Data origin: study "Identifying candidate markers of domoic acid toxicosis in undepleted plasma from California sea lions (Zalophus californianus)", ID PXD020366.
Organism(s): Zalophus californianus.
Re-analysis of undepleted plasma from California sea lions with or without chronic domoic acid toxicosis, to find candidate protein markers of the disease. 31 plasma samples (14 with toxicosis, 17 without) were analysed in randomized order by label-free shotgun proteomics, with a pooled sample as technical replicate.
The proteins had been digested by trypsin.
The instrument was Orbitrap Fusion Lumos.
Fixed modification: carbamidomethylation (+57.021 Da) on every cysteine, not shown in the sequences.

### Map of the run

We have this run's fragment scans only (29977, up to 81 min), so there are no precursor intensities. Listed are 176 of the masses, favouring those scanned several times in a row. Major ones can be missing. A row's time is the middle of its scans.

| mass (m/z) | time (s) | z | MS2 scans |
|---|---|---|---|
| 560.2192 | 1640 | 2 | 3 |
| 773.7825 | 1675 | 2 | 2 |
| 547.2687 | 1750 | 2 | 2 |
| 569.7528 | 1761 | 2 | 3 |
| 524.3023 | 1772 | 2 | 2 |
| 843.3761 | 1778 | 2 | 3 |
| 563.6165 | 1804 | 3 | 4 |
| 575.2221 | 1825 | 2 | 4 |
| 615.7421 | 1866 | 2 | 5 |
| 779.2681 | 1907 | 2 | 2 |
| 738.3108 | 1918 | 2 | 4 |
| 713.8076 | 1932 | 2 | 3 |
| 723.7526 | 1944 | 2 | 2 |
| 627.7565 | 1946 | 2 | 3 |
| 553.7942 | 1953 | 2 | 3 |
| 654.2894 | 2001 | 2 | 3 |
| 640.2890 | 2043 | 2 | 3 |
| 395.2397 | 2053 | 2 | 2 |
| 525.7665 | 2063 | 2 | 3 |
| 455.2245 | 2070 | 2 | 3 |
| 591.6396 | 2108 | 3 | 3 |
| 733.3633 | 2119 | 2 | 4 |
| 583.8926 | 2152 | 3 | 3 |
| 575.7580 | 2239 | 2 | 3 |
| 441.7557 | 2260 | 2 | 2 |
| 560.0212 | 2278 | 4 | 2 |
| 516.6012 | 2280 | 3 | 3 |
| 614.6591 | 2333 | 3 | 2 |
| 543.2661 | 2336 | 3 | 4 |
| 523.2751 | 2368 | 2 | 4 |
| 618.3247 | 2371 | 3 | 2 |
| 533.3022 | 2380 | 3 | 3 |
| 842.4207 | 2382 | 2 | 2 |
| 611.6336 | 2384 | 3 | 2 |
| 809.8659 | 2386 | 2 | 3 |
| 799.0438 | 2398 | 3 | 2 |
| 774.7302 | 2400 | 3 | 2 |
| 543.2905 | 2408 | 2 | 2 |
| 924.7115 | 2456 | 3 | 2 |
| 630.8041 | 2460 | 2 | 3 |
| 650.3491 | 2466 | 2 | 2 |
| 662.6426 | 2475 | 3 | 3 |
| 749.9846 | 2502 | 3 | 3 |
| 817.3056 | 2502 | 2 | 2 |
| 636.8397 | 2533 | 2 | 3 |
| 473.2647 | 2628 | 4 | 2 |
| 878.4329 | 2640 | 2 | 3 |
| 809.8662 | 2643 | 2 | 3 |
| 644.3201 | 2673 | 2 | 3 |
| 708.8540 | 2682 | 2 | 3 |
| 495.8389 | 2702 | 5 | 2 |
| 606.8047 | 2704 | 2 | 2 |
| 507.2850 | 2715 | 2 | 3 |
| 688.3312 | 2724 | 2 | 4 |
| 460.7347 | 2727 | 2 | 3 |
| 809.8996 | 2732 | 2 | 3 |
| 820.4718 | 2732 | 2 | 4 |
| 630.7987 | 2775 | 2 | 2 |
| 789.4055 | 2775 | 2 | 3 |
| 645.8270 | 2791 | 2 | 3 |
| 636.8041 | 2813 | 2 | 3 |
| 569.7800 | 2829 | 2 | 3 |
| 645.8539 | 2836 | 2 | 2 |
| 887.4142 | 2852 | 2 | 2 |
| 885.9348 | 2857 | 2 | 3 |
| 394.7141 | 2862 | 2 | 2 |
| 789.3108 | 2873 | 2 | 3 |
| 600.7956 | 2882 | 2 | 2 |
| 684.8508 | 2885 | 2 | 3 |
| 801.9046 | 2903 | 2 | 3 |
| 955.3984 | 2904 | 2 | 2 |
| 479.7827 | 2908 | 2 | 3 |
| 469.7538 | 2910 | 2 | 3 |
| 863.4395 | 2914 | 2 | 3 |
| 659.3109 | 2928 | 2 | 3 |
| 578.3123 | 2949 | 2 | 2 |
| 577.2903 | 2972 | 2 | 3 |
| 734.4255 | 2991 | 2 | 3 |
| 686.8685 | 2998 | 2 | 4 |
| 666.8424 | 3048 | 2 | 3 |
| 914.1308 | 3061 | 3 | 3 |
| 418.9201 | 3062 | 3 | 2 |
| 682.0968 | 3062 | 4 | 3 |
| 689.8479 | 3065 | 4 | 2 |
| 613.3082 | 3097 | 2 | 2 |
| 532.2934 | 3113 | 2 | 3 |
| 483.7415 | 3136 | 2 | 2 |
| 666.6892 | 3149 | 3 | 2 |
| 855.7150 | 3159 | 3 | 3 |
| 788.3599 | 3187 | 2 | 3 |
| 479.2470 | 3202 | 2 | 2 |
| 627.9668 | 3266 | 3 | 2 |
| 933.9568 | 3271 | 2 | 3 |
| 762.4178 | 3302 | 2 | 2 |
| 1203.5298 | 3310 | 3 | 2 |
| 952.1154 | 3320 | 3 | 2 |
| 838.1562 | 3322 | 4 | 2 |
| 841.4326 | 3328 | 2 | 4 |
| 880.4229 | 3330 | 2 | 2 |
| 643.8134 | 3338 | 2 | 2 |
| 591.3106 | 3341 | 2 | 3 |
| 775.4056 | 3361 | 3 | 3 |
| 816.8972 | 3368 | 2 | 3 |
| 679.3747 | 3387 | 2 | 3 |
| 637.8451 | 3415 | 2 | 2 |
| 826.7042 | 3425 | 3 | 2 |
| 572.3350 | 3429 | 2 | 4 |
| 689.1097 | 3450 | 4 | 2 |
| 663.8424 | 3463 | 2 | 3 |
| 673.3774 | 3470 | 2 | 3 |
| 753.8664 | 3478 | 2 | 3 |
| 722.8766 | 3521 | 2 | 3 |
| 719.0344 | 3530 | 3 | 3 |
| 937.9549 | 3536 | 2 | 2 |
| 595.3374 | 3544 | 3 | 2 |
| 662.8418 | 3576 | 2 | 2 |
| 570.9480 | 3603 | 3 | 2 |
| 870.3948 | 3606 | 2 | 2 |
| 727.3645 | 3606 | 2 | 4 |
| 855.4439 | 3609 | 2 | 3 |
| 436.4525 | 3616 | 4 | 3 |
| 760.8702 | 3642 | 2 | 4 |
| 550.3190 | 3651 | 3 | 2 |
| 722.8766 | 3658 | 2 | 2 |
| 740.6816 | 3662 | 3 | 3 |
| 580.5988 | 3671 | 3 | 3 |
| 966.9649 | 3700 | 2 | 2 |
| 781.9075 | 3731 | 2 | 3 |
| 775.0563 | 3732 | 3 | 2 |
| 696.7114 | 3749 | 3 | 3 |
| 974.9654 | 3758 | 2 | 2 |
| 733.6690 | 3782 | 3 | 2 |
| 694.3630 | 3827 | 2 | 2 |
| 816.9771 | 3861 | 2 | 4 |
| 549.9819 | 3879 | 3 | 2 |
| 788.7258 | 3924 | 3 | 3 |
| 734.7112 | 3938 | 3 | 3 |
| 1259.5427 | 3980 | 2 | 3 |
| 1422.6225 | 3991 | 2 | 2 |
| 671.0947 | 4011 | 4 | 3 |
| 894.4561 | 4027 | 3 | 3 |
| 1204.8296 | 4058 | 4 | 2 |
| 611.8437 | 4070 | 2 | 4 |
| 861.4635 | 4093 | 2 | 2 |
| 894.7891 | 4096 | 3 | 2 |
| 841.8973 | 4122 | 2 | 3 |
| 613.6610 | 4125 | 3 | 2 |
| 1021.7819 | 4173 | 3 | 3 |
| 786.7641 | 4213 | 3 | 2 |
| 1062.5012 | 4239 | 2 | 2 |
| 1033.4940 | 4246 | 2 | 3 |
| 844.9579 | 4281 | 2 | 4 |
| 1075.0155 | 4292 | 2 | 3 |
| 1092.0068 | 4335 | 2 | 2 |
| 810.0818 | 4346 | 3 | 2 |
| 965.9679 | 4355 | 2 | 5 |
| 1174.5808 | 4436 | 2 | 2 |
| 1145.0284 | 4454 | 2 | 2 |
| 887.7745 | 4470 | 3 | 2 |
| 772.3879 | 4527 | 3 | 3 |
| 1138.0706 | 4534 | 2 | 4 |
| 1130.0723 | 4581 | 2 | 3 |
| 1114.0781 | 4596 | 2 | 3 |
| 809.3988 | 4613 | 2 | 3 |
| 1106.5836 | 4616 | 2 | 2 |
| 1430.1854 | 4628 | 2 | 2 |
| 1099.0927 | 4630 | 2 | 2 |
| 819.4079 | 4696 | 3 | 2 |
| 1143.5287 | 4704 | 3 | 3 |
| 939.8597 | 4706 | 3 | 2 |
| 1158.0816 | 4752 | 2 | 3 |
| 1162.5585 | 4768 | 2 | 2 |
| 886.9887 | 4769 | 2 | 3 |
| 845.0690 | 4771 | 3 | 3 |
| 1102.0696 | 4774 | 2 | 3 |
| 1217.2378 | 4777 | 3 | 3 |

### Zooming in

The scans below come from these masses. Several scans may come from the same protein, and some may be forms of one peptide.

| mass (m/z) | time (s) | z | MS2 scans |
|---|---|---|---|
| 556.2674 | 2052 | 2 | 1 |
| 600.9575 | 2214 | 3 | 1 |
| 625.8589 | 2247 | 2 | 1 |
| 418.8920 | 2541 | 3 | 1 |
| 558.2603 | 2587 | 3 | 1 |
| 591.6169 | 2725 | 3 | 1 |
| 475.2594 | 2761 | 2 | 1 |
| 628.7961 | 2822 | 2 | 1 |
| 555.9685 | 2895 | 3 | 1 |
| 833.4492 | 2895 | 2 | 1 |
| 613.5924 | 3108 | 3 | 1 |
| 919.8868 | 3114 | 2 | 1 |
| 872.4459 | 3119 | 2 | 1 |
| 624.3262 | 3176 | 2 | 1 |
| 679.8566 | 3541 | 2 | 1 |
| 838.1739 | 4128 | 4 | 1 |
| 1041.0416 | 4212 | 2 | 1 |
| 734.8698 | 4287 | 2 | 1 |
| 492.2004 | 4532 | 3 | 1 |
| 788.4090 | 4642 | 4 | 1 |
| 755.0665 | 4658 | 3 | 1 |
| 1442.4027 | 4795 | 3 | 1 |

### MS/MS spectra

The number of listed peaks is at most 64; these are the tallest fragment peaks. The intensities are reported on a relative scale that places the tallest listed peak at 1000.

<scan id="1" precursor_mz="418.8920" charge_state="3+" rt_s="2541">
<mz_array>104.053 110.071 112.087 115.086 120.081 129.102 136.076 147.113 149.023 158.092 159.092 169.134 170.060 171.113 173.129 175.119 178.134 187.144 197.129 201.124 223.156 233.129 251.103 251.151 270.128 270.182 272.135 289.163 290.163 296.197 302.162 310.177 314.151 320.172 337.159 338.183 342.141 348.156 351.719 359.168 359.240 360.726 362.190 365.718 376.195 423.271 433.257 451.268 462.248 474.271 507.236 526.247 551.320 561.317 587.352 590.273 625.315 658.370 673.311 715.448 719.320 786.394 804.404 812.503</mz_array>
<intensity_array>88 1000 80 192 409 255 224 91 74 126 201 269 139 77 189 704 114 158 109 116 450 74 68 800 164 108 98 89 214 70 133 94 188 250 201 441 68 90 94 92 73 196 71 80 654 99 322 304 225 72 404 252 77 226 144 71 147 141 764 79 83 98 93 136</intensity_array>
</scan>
What each peak is: no assignments
ID: unknown

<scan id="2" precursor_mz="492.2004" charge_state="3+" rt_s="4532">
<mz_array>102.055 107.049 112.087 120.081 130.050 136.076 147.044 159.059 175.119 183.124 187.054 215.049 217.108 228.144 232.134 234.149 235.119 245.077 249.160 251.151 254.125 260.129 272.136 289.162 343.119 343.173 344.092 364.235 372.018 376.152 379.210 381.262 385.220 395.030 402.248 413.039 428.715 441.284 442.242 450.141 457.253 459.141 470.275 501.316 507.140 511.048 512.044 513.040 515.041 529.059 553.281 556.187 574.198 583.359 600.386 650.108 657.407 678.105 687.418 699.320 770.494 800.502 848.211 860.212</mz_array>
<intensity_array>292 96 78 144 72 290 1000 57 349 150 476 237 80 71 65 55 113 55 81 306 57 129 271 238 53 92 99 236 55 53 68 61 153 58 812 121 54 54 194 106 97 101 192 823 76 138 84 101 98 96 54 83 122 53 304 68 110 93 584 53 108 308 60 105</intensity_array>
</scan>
What each peak is: no assignments
ID: no reliable match

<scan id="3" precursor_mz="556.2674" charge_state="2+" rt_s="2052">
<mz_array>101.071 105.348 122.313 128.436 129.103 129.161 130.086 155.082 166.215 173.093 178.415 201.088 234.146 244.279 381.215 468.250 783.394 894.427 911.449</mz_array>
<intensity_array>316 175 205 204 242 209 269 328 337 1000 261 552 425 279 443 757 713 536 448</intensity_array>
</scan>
What each peak is:
ion	m/z
y2	234.146
y3	381.215
y4	468.250
y7	783.394
y8	911.449
b2	201.088
y1-H2O	129.103
y1-NH3	130.086
y8-NH3	894.427
a2	173.093
immonium Q	101.071
ID: AEQSDLSFSK
ID confidence: 0.99
Also possible: none

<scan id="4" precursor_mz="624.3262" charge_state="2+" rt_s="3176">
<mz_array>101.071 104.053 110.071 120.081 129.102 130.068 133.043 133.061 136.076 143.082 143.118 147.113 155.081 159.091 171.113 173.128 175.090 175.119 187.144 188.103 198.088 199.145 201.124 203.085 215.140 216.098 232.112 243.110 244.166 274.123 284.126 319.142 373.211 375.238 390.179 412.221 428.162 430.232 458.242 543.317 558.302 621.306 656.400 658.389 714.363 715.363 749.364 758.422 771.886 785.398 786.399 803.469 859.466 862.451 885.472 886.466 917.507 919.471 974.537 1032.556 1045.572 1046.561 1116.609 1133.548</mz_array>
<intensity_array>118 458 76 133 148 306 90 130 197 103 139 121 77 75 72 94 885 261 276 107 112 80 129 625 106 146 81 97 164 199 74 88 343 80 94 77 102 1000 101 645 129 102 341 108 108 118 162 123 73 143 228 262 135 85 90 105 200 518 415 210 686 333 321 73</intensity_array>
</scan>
What each peak is:
ion	m/z
y1	147.113
y3	373.211
y4	430.232
y5	543.317
y6	656.400
y7	803.469
y8	917.507
y9	974.537
y10	1045.572
y11	1116.609
b2	203.085
b3	274.123
y1-H2O	129.102
y4-H2O	412.221
b5-NH3	428.162
a2	175.090
internal AA	143.082
internal LG-CO	143.118
internal GP	155.081
internal LG	171.113
internal AGN	243.110
internal GPE	284.126
internal GNF	319.142
internal AGNF	390.179
immonium M	104.053
immonium F	120.081
ID: MAAGNFILGPEK
ID confidence: 0.99
Also possible: none

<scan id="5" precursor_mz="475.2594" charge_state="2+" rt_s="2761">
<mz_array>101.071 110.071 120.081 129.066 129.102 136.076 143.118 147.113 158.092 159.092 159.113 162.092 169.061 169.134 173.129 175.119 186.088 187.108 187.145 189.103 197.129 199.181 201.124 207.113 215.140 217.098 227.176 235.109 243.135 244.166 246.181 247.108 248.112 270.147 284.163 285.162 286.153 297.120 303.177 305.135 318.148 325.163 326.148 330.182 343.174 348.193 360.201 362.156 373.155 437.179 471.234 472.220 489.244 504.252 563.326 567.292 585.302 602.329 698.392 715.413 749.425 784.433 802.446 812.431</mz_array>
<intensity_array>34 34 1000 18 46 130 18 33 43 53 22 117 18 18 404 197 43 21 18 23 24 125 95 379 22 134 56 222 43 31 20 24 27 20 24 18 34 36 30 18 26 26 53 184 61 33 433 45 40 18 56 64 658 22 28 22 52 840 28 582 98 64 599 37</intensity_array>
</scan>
What each peak is:
ion	m/z
y1	175.119
y2	303.177
y3	360.201
y4	489.244
y5	602.329
y6	715.413
y7	802.446
b2	235.109
b3	348.193
y1-NH3	158.092
y2-NH3	286.153
y3-NH3	343.174
y4-H2O	471.234
y4-NH3	472.220
y5-NH3	585.302
y6-NH3	698.392
y7-H2O	784.433
b2-H2O	217.098
b3-H2O	330.182
a2	207.113
internal SL-CO	173.129
internal GQ	186.088
internal LL-CO	199.181
internal SL	201.124
internal LE-CO	215.140
internal LL	227.176
internal LE	243.135
immonium Q	101.071
immonium F	120.081
ID: FSLLEGQR
ID confidence: 0.99
Also possible: none

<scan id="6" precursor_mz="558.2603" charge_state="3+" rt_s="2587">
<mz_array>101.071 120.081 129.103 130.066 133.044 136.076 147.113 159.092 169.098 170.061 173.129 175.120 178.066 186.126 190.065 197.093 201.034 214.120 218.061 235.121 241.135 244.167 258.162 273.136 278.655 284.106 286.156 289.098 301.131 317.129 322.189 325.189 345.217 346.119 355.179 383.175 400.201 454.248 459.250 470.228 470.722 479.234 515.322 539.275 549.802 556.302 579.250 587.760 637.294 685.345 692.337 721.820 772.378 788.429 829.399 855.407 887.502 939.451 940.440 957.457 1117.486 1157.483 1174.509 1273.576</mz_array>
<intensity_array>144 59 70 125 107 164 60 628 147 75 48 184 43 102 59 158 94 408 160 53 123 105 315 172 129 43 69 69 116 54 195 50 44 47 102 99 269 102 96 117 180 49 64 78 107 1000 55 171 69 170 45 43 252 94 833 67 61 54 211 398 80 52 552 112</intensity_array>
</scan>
What each peak is:
ion	m/z
y1	175.120
y2	322.189
y3	459.250
y4	556.302
y4^2+	278.655
y5	685.345
y6	772.378
y7	829.399
y8	957.457
y8^2+	479.234
y10	1174.509
y10^2+	587.760
y11	1273.576
y11^2+	637.294
b2	214.120
b3	400.201
b10	1117.486
y4-NH3	539.275
y8-H2O	939.451
y8-NH3	940.440
y8-H2O^2+	470.228
y8-NH3^2+	470.722
y10-NH3	1157.483
y10-NH3^2+	579.250
y12-NH3^2+	721.820
b2-NH3	197.093
b3-NH3	383.175
a2	186.126
internal GC-CO	190.065
internal GC	218.061
internal PH	235.121
internal WV-CO	258.162
internal NW-CO	273.136
internal WV	286.156
internal CQ	289.098
internal NW	301.131
internal VGC	317.129
internal GCQ	346.119
immonium Q	101.071
immonium F	120.081
immonium C(cam)	133.044
immonium W	159.092
ID: VNWVGCQGSEPHFR
ID confidence: 0.99
Also possible: none

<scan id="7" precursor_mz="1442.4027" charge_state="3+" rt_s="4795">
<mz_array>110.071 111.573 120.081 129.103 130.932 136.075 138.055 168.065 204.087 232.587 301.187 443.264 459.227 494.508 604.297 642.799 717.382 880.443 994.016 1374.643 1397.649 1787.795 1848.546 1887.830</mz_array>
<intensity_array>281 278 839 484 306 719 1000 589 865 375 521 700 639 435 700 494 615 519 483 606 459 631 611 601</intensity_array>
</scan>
What each peak is: no assignments
ID: no confident match

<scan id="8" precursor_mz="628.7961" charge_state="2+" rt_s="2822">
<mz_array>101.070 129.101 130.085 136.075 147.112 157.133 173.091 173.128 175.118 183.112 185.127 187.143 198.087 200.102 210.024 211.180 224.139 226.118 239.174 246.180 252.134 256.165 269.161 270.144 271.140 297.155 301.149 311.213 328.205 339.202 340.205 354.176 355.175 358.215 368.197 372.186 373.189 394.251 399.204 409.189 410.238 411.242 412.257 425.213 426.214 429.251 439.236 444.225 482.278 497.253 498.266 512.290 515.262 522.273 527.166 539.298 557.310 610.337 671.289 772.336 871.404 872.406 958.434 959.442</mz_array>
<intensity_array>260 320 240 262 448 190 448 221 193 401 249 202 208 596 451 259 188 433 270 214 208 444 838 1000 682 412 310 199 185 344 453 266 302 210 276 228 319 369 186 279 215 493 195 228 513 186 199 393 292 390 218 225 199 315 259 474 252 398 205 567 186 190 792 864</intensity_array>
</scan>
What each peak is: no assignments
ID: unidentified

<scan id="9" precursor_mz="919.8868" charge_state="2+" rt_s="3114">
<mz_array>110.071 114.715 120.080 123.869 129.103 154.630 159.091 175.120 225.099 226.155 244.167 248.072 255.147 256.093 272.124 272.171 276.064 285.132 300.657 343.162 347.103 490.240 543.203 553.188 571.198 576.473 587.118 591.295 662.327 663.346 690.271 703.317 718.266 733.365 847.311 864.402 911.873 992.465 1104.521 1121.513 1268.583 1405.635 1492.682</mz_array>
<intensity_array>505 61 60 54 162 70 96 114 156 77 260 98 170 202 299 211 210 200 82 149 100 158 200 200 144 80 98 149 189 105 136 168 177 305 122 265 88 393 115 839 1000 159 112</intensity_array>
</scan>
What each peak is:
ion	m/z
y1	175.120
y2	272.171
y4	490.240
y5	591.295
y6	662.327
y7	733.365
y8	864.402
y9	992.465
y10	1121.513
y11	1268.583
y12	1405.635
y12^2+	703.317
y13	1492.682
b2	276.064
b3	347.103
b5	571.198
b6	718.266
b7	847.311
y2-NH3	255.147
b5-H2O	553.188
a2	248.072
a5	543.203
a6	690.271
internal SH	225.099
immonium H	110.071
immonium F	120.080
ID: DCASHFEQMAATSMPR
ID confidence: 0.99
Also possible: none

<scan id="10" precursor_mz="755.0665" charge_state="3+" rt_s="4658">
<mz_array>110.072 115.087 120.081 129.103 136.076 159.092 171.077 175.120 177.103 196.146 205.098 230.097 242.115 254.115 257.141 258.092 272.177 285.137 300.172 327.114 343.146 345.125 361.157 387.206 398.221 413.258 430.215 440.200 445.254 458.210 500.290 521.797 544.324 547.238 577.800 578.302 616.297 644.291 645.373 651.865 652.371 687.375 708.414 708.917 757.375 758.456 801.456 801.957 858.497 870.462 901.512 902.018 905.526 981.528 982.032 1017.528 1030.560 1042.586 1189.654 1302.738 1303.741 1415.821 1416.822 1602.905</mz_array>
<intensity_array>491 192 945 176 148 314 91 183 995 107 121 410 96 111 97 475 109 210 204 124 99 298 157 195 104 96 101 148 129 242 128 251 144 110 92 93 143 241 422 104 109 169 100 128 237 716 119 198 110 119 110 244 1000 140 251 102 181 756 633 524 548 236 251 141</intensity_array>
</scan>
What each peak is:
ion	m/z
y1	175.120
y4	445.254
y5	544.324
y6	645.373
y7	758.456
y8	905.526
y9	1042.586
y9^2+	521.797
y10	1189.654
y11	1302.738
y12	1415.821
y12^2+	708.414
y13^2+	801.456
y15^2+	901.512
y16^2+	981.528
b2	205.098
b6-H2O	644.291
a2	177.103
internal PC-CO	230.097
internal FH-CO	257.141
internal PC	258.092
internal LW-CO	272.177
internal FH	285.137
internal LW	300.172
internal PCS-H2O	327.114
internal CSL-H2O	343.146
internal PCS	345.125
internal CSL	361.157
internal SLW	387.206
internal LFH	398.221
internal LWI	413.258
internal PCSL	458.210
internal SLWI	500.290
internal CSLW	547.238
internal PCSLWI	757.375
immonium H	110.072
immonium F	120.081
immonium W	159.092
y12^2+ isotope	708.917
y13^2+ isotope	801.957
y16^2+ isotope	982.032
y11 isotope	1303.741
y12 isotope	1416.822
ID: GFPCSLWILFHFLTVQAAR
ID confidence: 0.99
Also possible: none

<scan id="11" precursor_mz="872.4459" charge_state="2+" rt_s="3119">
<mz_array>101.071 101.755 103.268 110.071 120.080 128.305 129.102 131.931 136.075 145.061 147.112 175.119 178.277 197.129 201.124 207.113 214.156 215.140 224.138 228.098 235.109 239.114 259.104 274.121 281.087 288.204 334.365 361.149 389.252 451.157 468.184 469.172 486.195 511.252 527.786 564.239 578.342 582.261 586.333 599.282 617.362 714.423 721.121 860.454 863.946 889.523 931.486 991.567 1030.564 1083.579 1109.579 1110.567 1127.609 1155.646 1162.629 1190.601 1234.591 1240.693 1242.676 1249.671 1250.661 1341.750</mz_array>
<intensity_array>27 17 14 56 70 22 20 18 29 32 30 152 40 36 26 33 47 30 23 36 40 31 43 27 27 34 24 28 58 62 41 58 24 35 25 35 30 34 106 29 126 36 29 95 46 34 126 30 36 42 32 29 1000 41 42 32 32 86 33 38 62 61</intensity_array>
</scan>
What each peak is:
ion	m/z
y1	175.119
y2	288.204
y3	389.252
y5	617.362
y8	860.454
y9	931.486
y10	1030.564
y11	1127.609
y12	1240.693
y13	1341.750
b3	259.104
b6-H2O	486.195
b7-H2O	599.282
internal GS	145.061
internal PV	197.129
internal TL	215.140
internal PVAGAD	511.252
ID: NGSGSTLPVAGADVETLR
ID confidence: 0.99
Also possible: none

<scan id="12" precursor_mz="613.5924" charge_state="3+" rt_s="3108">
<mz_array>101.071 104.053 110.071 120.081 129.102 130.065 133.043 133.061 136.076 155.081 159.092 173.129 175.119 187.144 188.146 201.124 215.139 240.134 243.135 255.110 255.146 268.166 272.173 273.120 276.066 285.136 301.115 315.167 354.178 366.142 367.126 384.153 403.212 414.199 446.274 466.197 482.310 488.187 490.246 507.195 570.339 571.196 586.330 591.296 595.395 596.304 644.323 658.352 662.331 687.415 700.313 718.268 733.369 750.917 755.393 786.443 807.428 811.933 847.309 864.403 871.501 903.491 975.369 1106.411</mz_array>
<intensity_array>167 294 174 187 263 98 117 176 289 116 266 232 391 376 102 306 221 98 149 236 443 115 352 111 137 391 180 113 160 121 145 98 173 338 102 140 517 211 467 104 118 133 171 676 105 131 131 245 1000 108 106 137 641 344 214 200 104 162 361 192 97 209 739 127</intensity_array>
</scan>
Same neutral mass as scan 9, in a different charge state and at about the same time. Recurring here: that scan's b7, y1, y2, y4, y5, y6, y7 and y8.
What each peak is:
ion	m/z
y1	175.119
y2	272.173
y3	403.212
y4	490.246
y5	591.296
y6	662.331
y7	733.369
y8	864.403
b2	276.066
b5	571.196
b6	718.268
b7	847.309
b8	975.369
b8^2+	488.187
b9	1106.411
y2-NH3	255.146
y6-H2O	644.323
internal HF	285.136
immonium Q	101.071
immonium M	104.053
immonium H	110.071
immonium F	120.081
immonium C(cam)	133.043
ID: DCASHFEQMAATSMPR
ID confidence: 0.99
Also possible: none

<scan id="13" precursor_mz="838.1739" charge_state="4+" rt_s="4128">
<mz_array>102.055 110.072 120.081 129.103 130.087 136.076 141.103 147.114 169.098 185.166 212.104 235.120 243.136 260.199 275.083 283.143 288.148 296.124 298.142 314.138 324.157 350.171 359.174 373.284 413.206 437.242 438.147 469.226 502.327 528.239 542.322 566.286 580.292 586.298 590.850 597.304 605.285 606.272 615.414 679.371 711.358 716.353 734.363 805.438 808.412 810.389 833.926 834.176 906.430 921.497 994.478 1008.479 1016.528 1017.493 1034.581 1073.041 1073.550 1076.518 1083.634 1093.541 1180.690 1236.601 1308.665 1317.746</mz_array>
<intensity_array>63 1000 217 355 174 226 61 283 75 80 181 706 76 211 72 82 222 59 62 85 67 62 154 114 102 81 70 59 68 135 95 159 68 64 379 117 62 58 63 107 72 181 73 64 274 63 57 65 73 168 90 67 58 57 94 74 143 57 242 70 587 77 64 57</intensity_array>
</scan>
What each peak is:
ion	m/z
y1	147.114
y2	260.199
y3	373.284
y4	502.327
y5	615.414
y9	1083.634
y9^2+	542.322
y10	1180.690
y10^2+	590.850
y11	1317.746
y18^2+	1073.041
y22^2+	1308.665
b2	235.120
b6	606.272
b7	734.363
y1-H2O	129.103
y1-NH3	130.087
b3-H2O	288.148
b7-H2O	716.353
b7-NH3^2+	359.174
parent-NH3^4+	833.926
internal PA-CO	141.103
internal PA	169.098
internal PN	212.104
internal EI	243.136
internal NC	275.083
internal PAE	298.142
internal PPE	324.157
internal YVS	350.171
internal PPEI	437.242
internal NCY	438.147
internal PPEIE	566.286
internal PNFLN	586.298
internal PAENGK	597.304
internal PPEIEI	679.371
internal PEIEIE	711.358
immonium E	102.055
immonium H	110.072
immonium F	120.081
immonium Y	136.076
parent-NH3^4+ isotope	834.176
y18^2+ isotope	1073.550
ID: HPAENGKPNFLNCYVSGFHPPEIEIELLK
ID confidence: 0.90
Also possible: none

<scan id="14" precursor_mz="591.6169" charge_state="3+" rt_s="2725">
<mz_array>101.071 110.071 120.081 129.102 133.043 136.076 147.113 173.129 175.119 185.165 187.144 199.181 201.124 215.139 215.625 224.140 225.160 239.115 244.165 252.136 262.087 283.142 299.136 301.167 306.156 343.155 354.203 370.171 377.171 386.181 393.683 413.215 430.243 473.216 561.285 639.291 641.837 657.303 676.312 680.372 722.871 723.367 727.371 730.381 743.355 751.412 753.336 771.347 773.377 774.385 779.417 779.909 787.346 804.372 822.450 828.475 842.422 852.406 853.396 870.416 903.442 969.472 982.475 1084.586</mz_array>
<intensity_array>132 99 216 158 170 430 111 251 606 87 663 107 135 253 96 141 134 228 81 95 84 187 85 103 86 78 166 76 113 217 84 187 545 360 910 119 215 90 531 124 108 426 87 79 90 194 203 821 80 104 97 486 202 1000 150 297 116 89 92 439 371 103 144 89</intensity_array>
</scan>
What each peak is:
ion	m/z
y1	175.119
y4	430.243
y4^2+	215.625
y5	561.285
y6	676.312
y7	804.372
y8	903.442
b2	239.115
b3	386.181
b4	473.216
b6	657.303
b7	771.347
b8	870.416
b9	969.472
y4-NH3	413.215
y7-NH3	787.346
y7-H2O^2+	393.683
b6-H2O	639.291
b7-H2O	753.336
b7-H2O^2+	377.171
b8-H2O	852.406
b8-NH3	853.396
a7	743.355
a8	842.422
internal PSN	299.136
immonium Q	101.071
immonium H	110.071
immonium F	120.081
ID: THFSPSNVVQDMPSAR
ID confidence: 0.99
Also possible: none

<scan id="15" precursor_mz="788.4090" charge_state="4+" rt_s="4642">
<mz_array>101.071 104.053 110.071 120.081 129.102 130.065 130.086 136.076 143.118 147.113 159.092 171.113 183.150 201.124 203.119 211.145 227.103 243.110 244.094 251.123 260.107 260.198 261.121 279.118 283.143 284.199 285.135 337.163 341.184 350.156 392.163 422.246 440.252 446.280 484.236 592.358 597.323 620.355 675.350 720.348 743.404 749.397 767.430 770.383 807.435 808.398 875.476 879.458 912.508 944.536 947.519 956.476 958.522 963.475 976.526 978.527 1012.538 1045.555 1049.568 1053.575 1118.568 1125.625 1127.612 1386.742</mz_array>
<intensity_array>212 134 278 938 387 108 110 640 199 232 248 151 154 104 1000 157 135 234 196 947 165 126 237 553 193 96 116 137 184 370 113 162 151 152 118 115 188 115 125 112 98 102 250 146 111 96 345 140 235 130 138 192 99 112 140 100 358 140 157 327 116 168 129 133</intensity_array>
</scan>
What each peak is:
ion	m/z
y1	147.113
y2	260.198
y3	446.280
y5	675.350
y7	875.476
y8	1012.538
y9	1125.625
y11	1386.742
y13^2+	807.435
y15^2+	912.508
y16^2+	976.526
y18^2+	1053.575
b2	279.118
b3	350.156
b9	1045.555
y1-H2O	129.102
y1-NH3	130.086
y12-NH3^2+	749.397
y19-NH3^2+	1118.568
b7-H2O	743.404
a2	251.123
internal AV-CO	143.118
internal AV	171.113
internal PL-CO	183.150
internal SI	201.124
internal PL	211.145
internal QN	243.110
internal PGQ	283.143
internal AVL	284.199
internal HF	285.135
internal AQH	337.163
internal AQHF	484.236
immonium Q	101.071
immonium M	104.053
immonium H	110.071
immonium F	120.081
immonium W	159.092
ID: FMAVLAQHFPGQPLVQNFLHSINDWLK
ID confidence: 0.90
Also possible: none

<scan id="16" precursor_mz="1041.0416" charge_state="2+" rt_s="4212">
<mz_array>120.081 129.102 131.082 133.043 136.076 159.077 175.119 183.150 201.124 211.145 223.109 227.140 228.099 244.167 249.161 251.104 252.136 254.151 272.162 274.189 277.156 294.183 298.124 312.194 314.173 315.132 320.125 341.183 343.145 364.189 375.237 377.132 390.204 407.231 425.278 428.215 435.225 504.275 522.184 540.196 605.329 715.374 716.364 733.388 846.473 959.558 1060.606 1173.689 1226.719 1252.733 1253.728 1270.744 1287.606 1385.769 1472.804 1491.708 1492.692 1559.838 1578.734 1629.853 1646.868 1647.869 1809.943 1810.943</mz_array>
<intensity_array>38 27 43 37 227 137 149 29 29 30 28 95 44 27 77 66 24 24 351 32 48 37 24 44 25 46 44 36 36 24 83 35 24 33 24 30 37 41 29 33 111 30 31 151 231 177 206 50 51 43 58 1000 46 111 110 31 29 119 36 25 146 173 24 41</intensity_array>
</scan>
What each peak is:
ion	m/z
y1	175.119
y2	274.189
y3	375.237
y5	605.329
y6	733.388
y7	846.473
y8	959.558
y9	1060.606
y10	1173.689
y11	1270.744
y12	1385.769
y13	1472.804
y14	1559.838
y15	1646.868
y16	1809.943
b2	159.077
b3	272.162
b4	435.225
y6-H2O	715.374
y6-NH3	716.364
y11-H2O	1252.733
y11-NH3	1253.728
y15-NH3	1629.853
b3-H2O	254.151
a2	131.082
a3	244.167
a4	407.231
internal PL-CO	183.150
internal TV	201.124
internal PL	211.145
internal YS-CO	223.109
internal LY-CO	249.161
internal YS	251.104
internal LY	277.156
internal PLT-H2O	294.183
internal PLT	312.194
internal LYS	364.189
internal SSSD	377.132
internal PLTL	425.278
immonium Y	136.076
y15 isotope	1647.869
y16 isotope	1810.943
ID: SALYSSSDPLTLLQTETVR
ID confidence: 0.99
Also possible: none

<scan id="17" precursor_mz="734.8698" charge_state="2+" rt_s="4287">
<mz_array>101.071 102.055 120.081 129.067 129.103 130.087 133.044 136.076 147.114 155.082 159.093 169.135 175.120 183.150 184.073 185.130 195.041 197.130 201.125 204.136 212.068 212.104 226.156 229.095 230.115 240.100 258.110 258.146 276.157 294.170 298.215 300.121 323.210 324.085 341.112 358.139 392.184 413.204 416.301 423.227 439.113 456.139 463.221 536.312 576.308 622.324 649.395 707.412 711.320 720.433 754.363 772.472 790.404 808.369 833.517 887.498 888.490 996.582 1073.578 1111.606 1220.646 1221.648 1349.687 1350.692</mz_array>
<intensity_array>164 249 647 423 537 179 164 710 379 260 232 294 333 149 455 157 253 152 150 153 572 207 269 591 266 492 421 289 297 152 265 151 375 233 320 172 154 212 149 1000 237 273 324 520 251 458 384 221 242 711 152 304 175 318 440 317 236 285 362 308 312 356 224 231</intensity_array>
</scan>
What each peak is:
ion	m/z
y1	147.114
y2	276.157
y3	423.227
y4	536.312
y5	649.395
y6	720.433
y7	833.517
y8	996.582
y9	1111.606
b2	229.095
b3	358.139
y1-H2O	129.103
y1-NH3	130.087
y2-H2O	258.146
b2-NH3	212.068
b3-NH3	341.112
b4-NH3	456.139
internal LAL	298.215
internal DYL	392.184
internal DYLA	463.221
immonium E	102.055
immonium F	120.081
immonium Y	136.076
ID: NNEDYLALIFEK
ID confidence: 0.99
Also possible: none

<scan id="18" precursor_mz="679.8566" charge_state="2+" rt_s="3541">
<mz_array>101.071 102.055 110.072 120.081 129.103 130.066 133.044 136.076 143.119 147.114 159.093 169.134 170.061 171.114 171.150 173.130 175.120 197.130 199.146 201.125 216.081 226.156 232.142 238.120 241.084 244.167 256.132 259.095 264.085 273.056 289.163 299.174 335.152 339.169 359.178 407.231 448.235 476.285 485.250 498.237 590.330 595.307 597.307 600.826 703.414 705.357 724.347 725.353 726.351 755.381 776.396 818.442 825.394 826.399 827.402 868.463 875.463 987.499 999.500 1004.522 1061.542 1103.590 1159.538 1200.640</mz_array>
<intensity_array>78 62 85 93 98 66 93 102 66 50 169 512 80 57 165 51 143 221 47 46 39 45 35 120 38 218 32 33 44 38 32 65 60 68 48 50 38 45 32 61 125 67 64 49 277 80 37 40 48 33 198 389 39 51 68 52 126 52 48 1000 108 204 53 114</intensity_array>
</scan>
What each peak is:
ion	m/z
y1	175.120
y4	476.285
y5	590.330
y6	703.414
y7	818.442
y8	1004.522
y9	1103.590
y10	1200.640
y10^2+	600.826
b3	256.132
y8-NH3	987.499
b3-H2O	238.120
internal PV-CO	169.134
internal PV	197.130
internal PVWD	498.237
immonium W	159.093
ID: GTPVWDLNSTLR
ID confidence: 0.99
Also possible: none

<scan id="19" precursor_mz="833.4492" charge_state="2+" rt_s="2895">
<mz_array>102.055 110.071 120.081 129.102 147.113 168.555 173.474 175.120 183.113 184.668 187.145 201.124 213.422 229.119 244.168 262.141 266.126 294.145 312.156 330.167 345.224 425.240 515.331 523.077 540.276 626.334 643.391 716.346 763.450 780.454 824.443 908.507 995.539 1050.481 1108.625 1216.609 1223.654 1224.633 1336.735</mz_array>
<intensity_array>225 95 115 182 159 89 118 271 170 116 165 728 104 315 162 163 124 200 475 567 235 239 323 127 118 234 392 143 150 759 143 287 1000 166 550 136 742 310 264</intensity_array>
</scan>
What each peak is:
ion	m/z
y1	175.120
y3	345.224
y5	515.331
y6	643.391
y7	780.454
y8	908.507
y9	995.539
y10	1108.625
y11	1223.654
y12	1336.735
b2	229.119
b3	330.167
b3-H2O	312.156
b4-H2O	425.240
a1	102.055
a2	201.124
parent-H2O^2+	824.443
internal QH	266.126
immonium H	110.071
ID: EVTLDLSQHQGIAVR
ID confidence: 0.99
Also possible: none

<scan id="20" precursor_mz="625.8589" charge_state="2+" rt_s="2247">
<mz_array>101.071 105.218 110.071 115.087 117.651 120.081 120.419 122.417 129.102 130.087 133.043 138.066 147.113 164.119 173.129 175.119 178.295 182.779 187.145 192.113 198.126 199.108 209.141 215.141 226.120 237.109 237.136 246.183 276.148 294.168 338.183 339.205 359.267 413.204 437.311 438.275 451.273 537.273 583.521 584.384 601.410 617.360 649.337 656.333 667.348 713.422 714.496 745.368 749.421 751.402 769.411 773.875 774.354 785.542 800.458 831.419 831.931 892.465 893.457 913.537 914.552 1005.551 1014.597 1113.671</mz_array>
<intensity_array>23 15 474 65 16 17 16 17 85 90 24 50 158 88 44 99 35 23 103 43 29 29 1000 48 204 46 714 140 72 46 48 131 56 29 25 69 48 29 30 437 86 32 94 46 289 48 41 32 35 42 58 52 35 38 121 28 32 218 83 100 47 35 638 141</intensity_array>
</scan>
What each peak is:
ion	m/z
y1	147.113
y2	246.183
y3	359.267
y5	584.384
y6	713.422
y7	800.458
y8	913.537
y9	1014.597
y10	1113.671
b2	237.136
b3	338.183
b4	451.273
b6	667.348
b8	892.465
b9	1005.551
y1-H2O	129.102
y1-NH3	130.087
b6-H2O	649.337
a2	209.141
parent-NH3^2+	617.360
internal TL-CO	187.145
internal PQ-CO	198.126
internal TL	215.141
internal PQ	226.120
internal PQI	339.205
internal PQIV	438.275
immonium Q	101.071
immonium H	110.071
ID: HVTLSEPQIVK
ID confidence: 0.99
Also possible: none

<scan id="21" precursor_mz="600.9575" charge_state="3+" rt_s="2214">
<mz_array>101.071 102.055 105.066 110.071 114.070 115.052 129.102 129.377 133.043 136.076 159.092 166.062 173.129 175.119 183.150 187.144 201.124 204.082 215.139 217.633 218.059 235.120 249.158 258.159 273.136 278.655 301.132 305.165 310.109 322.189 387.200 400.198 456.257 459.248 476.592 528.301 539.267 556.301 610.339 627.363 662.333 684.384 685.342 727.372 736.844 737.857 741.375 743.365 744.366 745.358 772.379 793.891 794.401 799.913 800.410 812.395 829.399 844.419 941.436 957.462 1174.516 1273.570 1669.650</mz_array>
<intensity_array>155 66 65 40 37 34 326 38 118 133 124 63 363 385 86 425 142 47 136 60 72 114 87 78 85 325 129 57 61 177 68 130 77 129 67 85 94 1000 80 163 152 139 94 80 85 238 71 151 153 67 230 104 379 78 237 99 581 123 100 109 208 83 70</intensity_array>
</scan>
Against scan 6, the neutral mass is about 128.09 Da heavier. Shared peaks include that scan's y4, y4^2+, y5, y6, y7, y8, y10 and y11. Shifted by that mass: scan 6's b3 to 528.301 (b4 here).
What each peak is:
ion	m/z
y1	175.119
y2	322.189
y3	459.248
y4	556.301
y4^2+	278.655
y5	685.342
y6	772.379
y7	829.399
y8	957.462
y10	1174.516
y11	1273.570
b4	528.301
b5	627.363
b6	684.384
b7	844.419
y2-NH3	305.165
y4-NH3	539.267
b5-NH3	610.339
internal GC	218.059
internal PH	235.120
internal NW-CO	273.136
internal NW	301.132
internal VNW	400.198
immonium Q	101.071
immonium E	102.055
immonium H	110.071
immonium C(cam)	133.043
immonium W	159.092
ID: KVNWVGCQGSEPHFR
ID confidence: 0.99
Also possible: none

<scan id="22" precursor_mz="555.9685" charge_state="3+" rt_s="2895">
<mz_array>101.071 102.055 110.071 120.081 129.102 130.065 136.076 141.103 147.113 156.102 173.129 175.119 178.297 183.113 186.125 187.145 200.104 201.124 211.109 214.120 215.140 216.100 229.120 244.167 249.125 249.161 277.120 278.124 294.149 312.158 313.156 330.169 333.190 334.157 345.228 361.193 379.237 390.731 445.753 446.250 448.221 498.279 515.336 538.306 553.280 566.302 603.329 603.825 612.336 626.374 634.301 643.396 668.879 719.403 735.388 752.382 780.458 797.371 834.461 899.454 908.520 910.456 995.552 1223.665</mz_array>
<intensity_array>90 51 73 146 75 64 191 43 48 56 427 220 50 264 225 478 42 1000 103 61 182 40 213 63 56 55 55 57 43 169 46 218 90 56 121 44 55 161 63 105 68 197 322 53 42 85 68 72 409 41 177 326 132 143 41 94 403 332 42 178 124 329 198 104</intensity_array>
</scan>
The same neutral mass as scan 19, at another charge and at about the same time. Shared peaks include scan 19's y1, y3, y5, y6, y7, y8, y9 and y11.
What each peak is:
ion	m/z
y1	175.119
y3	345.228
y5	515.336
y6	643.396
y7	780.458
y7^2+	390.731
y8	908.520
y9	995.552
y9^2+	498.279
y11	1223.665
y11^2+	612.336
y12^2+	668.879
y13^2+	719.403
b2	229.120
b3	330.169
y6-NH3	626.374
y8-NH3^2+	446.250
y11-H2O^2+	603.329
y11-NH3^2+	603.825
b2-H2O	211.109
b3-H2O	312.158
a1	102.055
a2	201.124
internal TL-CO	187.145
internal TL	215.140
internal SQ	216.100
immonium Q	101.071
immonium H	110.071
ID: EVTLDLSQHQGIAVR
ID confidence: 0.99
Also possible: none

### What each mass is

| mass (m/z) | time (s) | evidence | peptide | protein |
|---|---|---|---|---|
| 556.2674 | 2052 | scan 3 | AEQSDLSFSK | B2M |
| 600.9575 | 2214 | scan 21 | KVNWVGCQGSEPHFR | QSOX1 |
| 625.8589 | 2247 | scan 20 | HVTLSEPQIVK | B2M |
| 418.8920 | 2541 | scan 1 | no label | - |
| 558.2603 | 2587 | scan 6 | VNWVGCQGSEPHFR | QSOX1 |
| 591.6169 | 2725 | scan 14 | THFSPSNVVQDMPSAR | QSOX1 |
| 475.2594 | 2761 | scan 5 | FSLLEGQR | QSOX1 |
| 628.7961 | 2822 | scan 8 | no label | - |
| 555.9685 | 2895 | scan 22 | EVTLDLSQHQGIAVR | QSOX1 |
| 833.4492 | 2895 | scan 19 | EVTLDLSQHQGIAVR | QSOX1 |
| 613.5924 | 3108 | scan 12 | DCASHFEQMAATSMPR | QSOX1 |
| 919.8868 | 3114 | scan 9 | DCASHFEQMAATSMPR | QSOX1 |
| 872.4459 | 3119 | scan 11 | NGSGSTLPVAGADVETLR | QSOX1 |
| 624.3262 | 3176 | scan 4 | MAAGNFILGPEK | QSOX1 |
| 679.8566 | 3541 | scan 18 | GTPVWDLNSTLR | QSOX1 |
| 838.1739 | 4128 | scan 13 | HPAENGKPNFLNCYVSGFHPPEIEIELLK | B2M |
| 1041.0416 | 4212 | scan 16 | SALYSSSDPLTLLQTETVR | QSOX1 |
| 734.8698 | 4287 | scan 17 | NNEDYLALIFEK | QSOX1 |
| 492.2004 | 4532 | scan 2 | no label | - |
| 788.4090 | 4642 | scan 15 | FMAVLAQHFPGQPLVQNFLHSINDWLK | QSOX1 |
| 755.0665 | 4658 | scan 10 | GFPCSLWILFHFLTVQAAR | QSOX1 |
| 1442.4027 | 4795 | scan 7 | no label | - |

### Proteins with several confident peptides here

- Scans 3, 13 and 20: 3 peptides of Beta-2-microglobulin (B2M, A0A6J2BCI3). These scans cover residues 33-61, 68-77 and 103-113 of its 118 residues.
- Scans 4, 5, 6, 9, 10, 11, 12, 14, 15, 16, 17, 18, 19, 21 and 22: 13 peptides of Sulfhydryl oxidase (QSOX1, A0A6J2ES96). These scans cover residues 32-50, 129-146, 182-193, 201-215, 318-325, 332-358, 386-419, 450-465, 517-528, 532-547 and 557-568 of its 741 residues.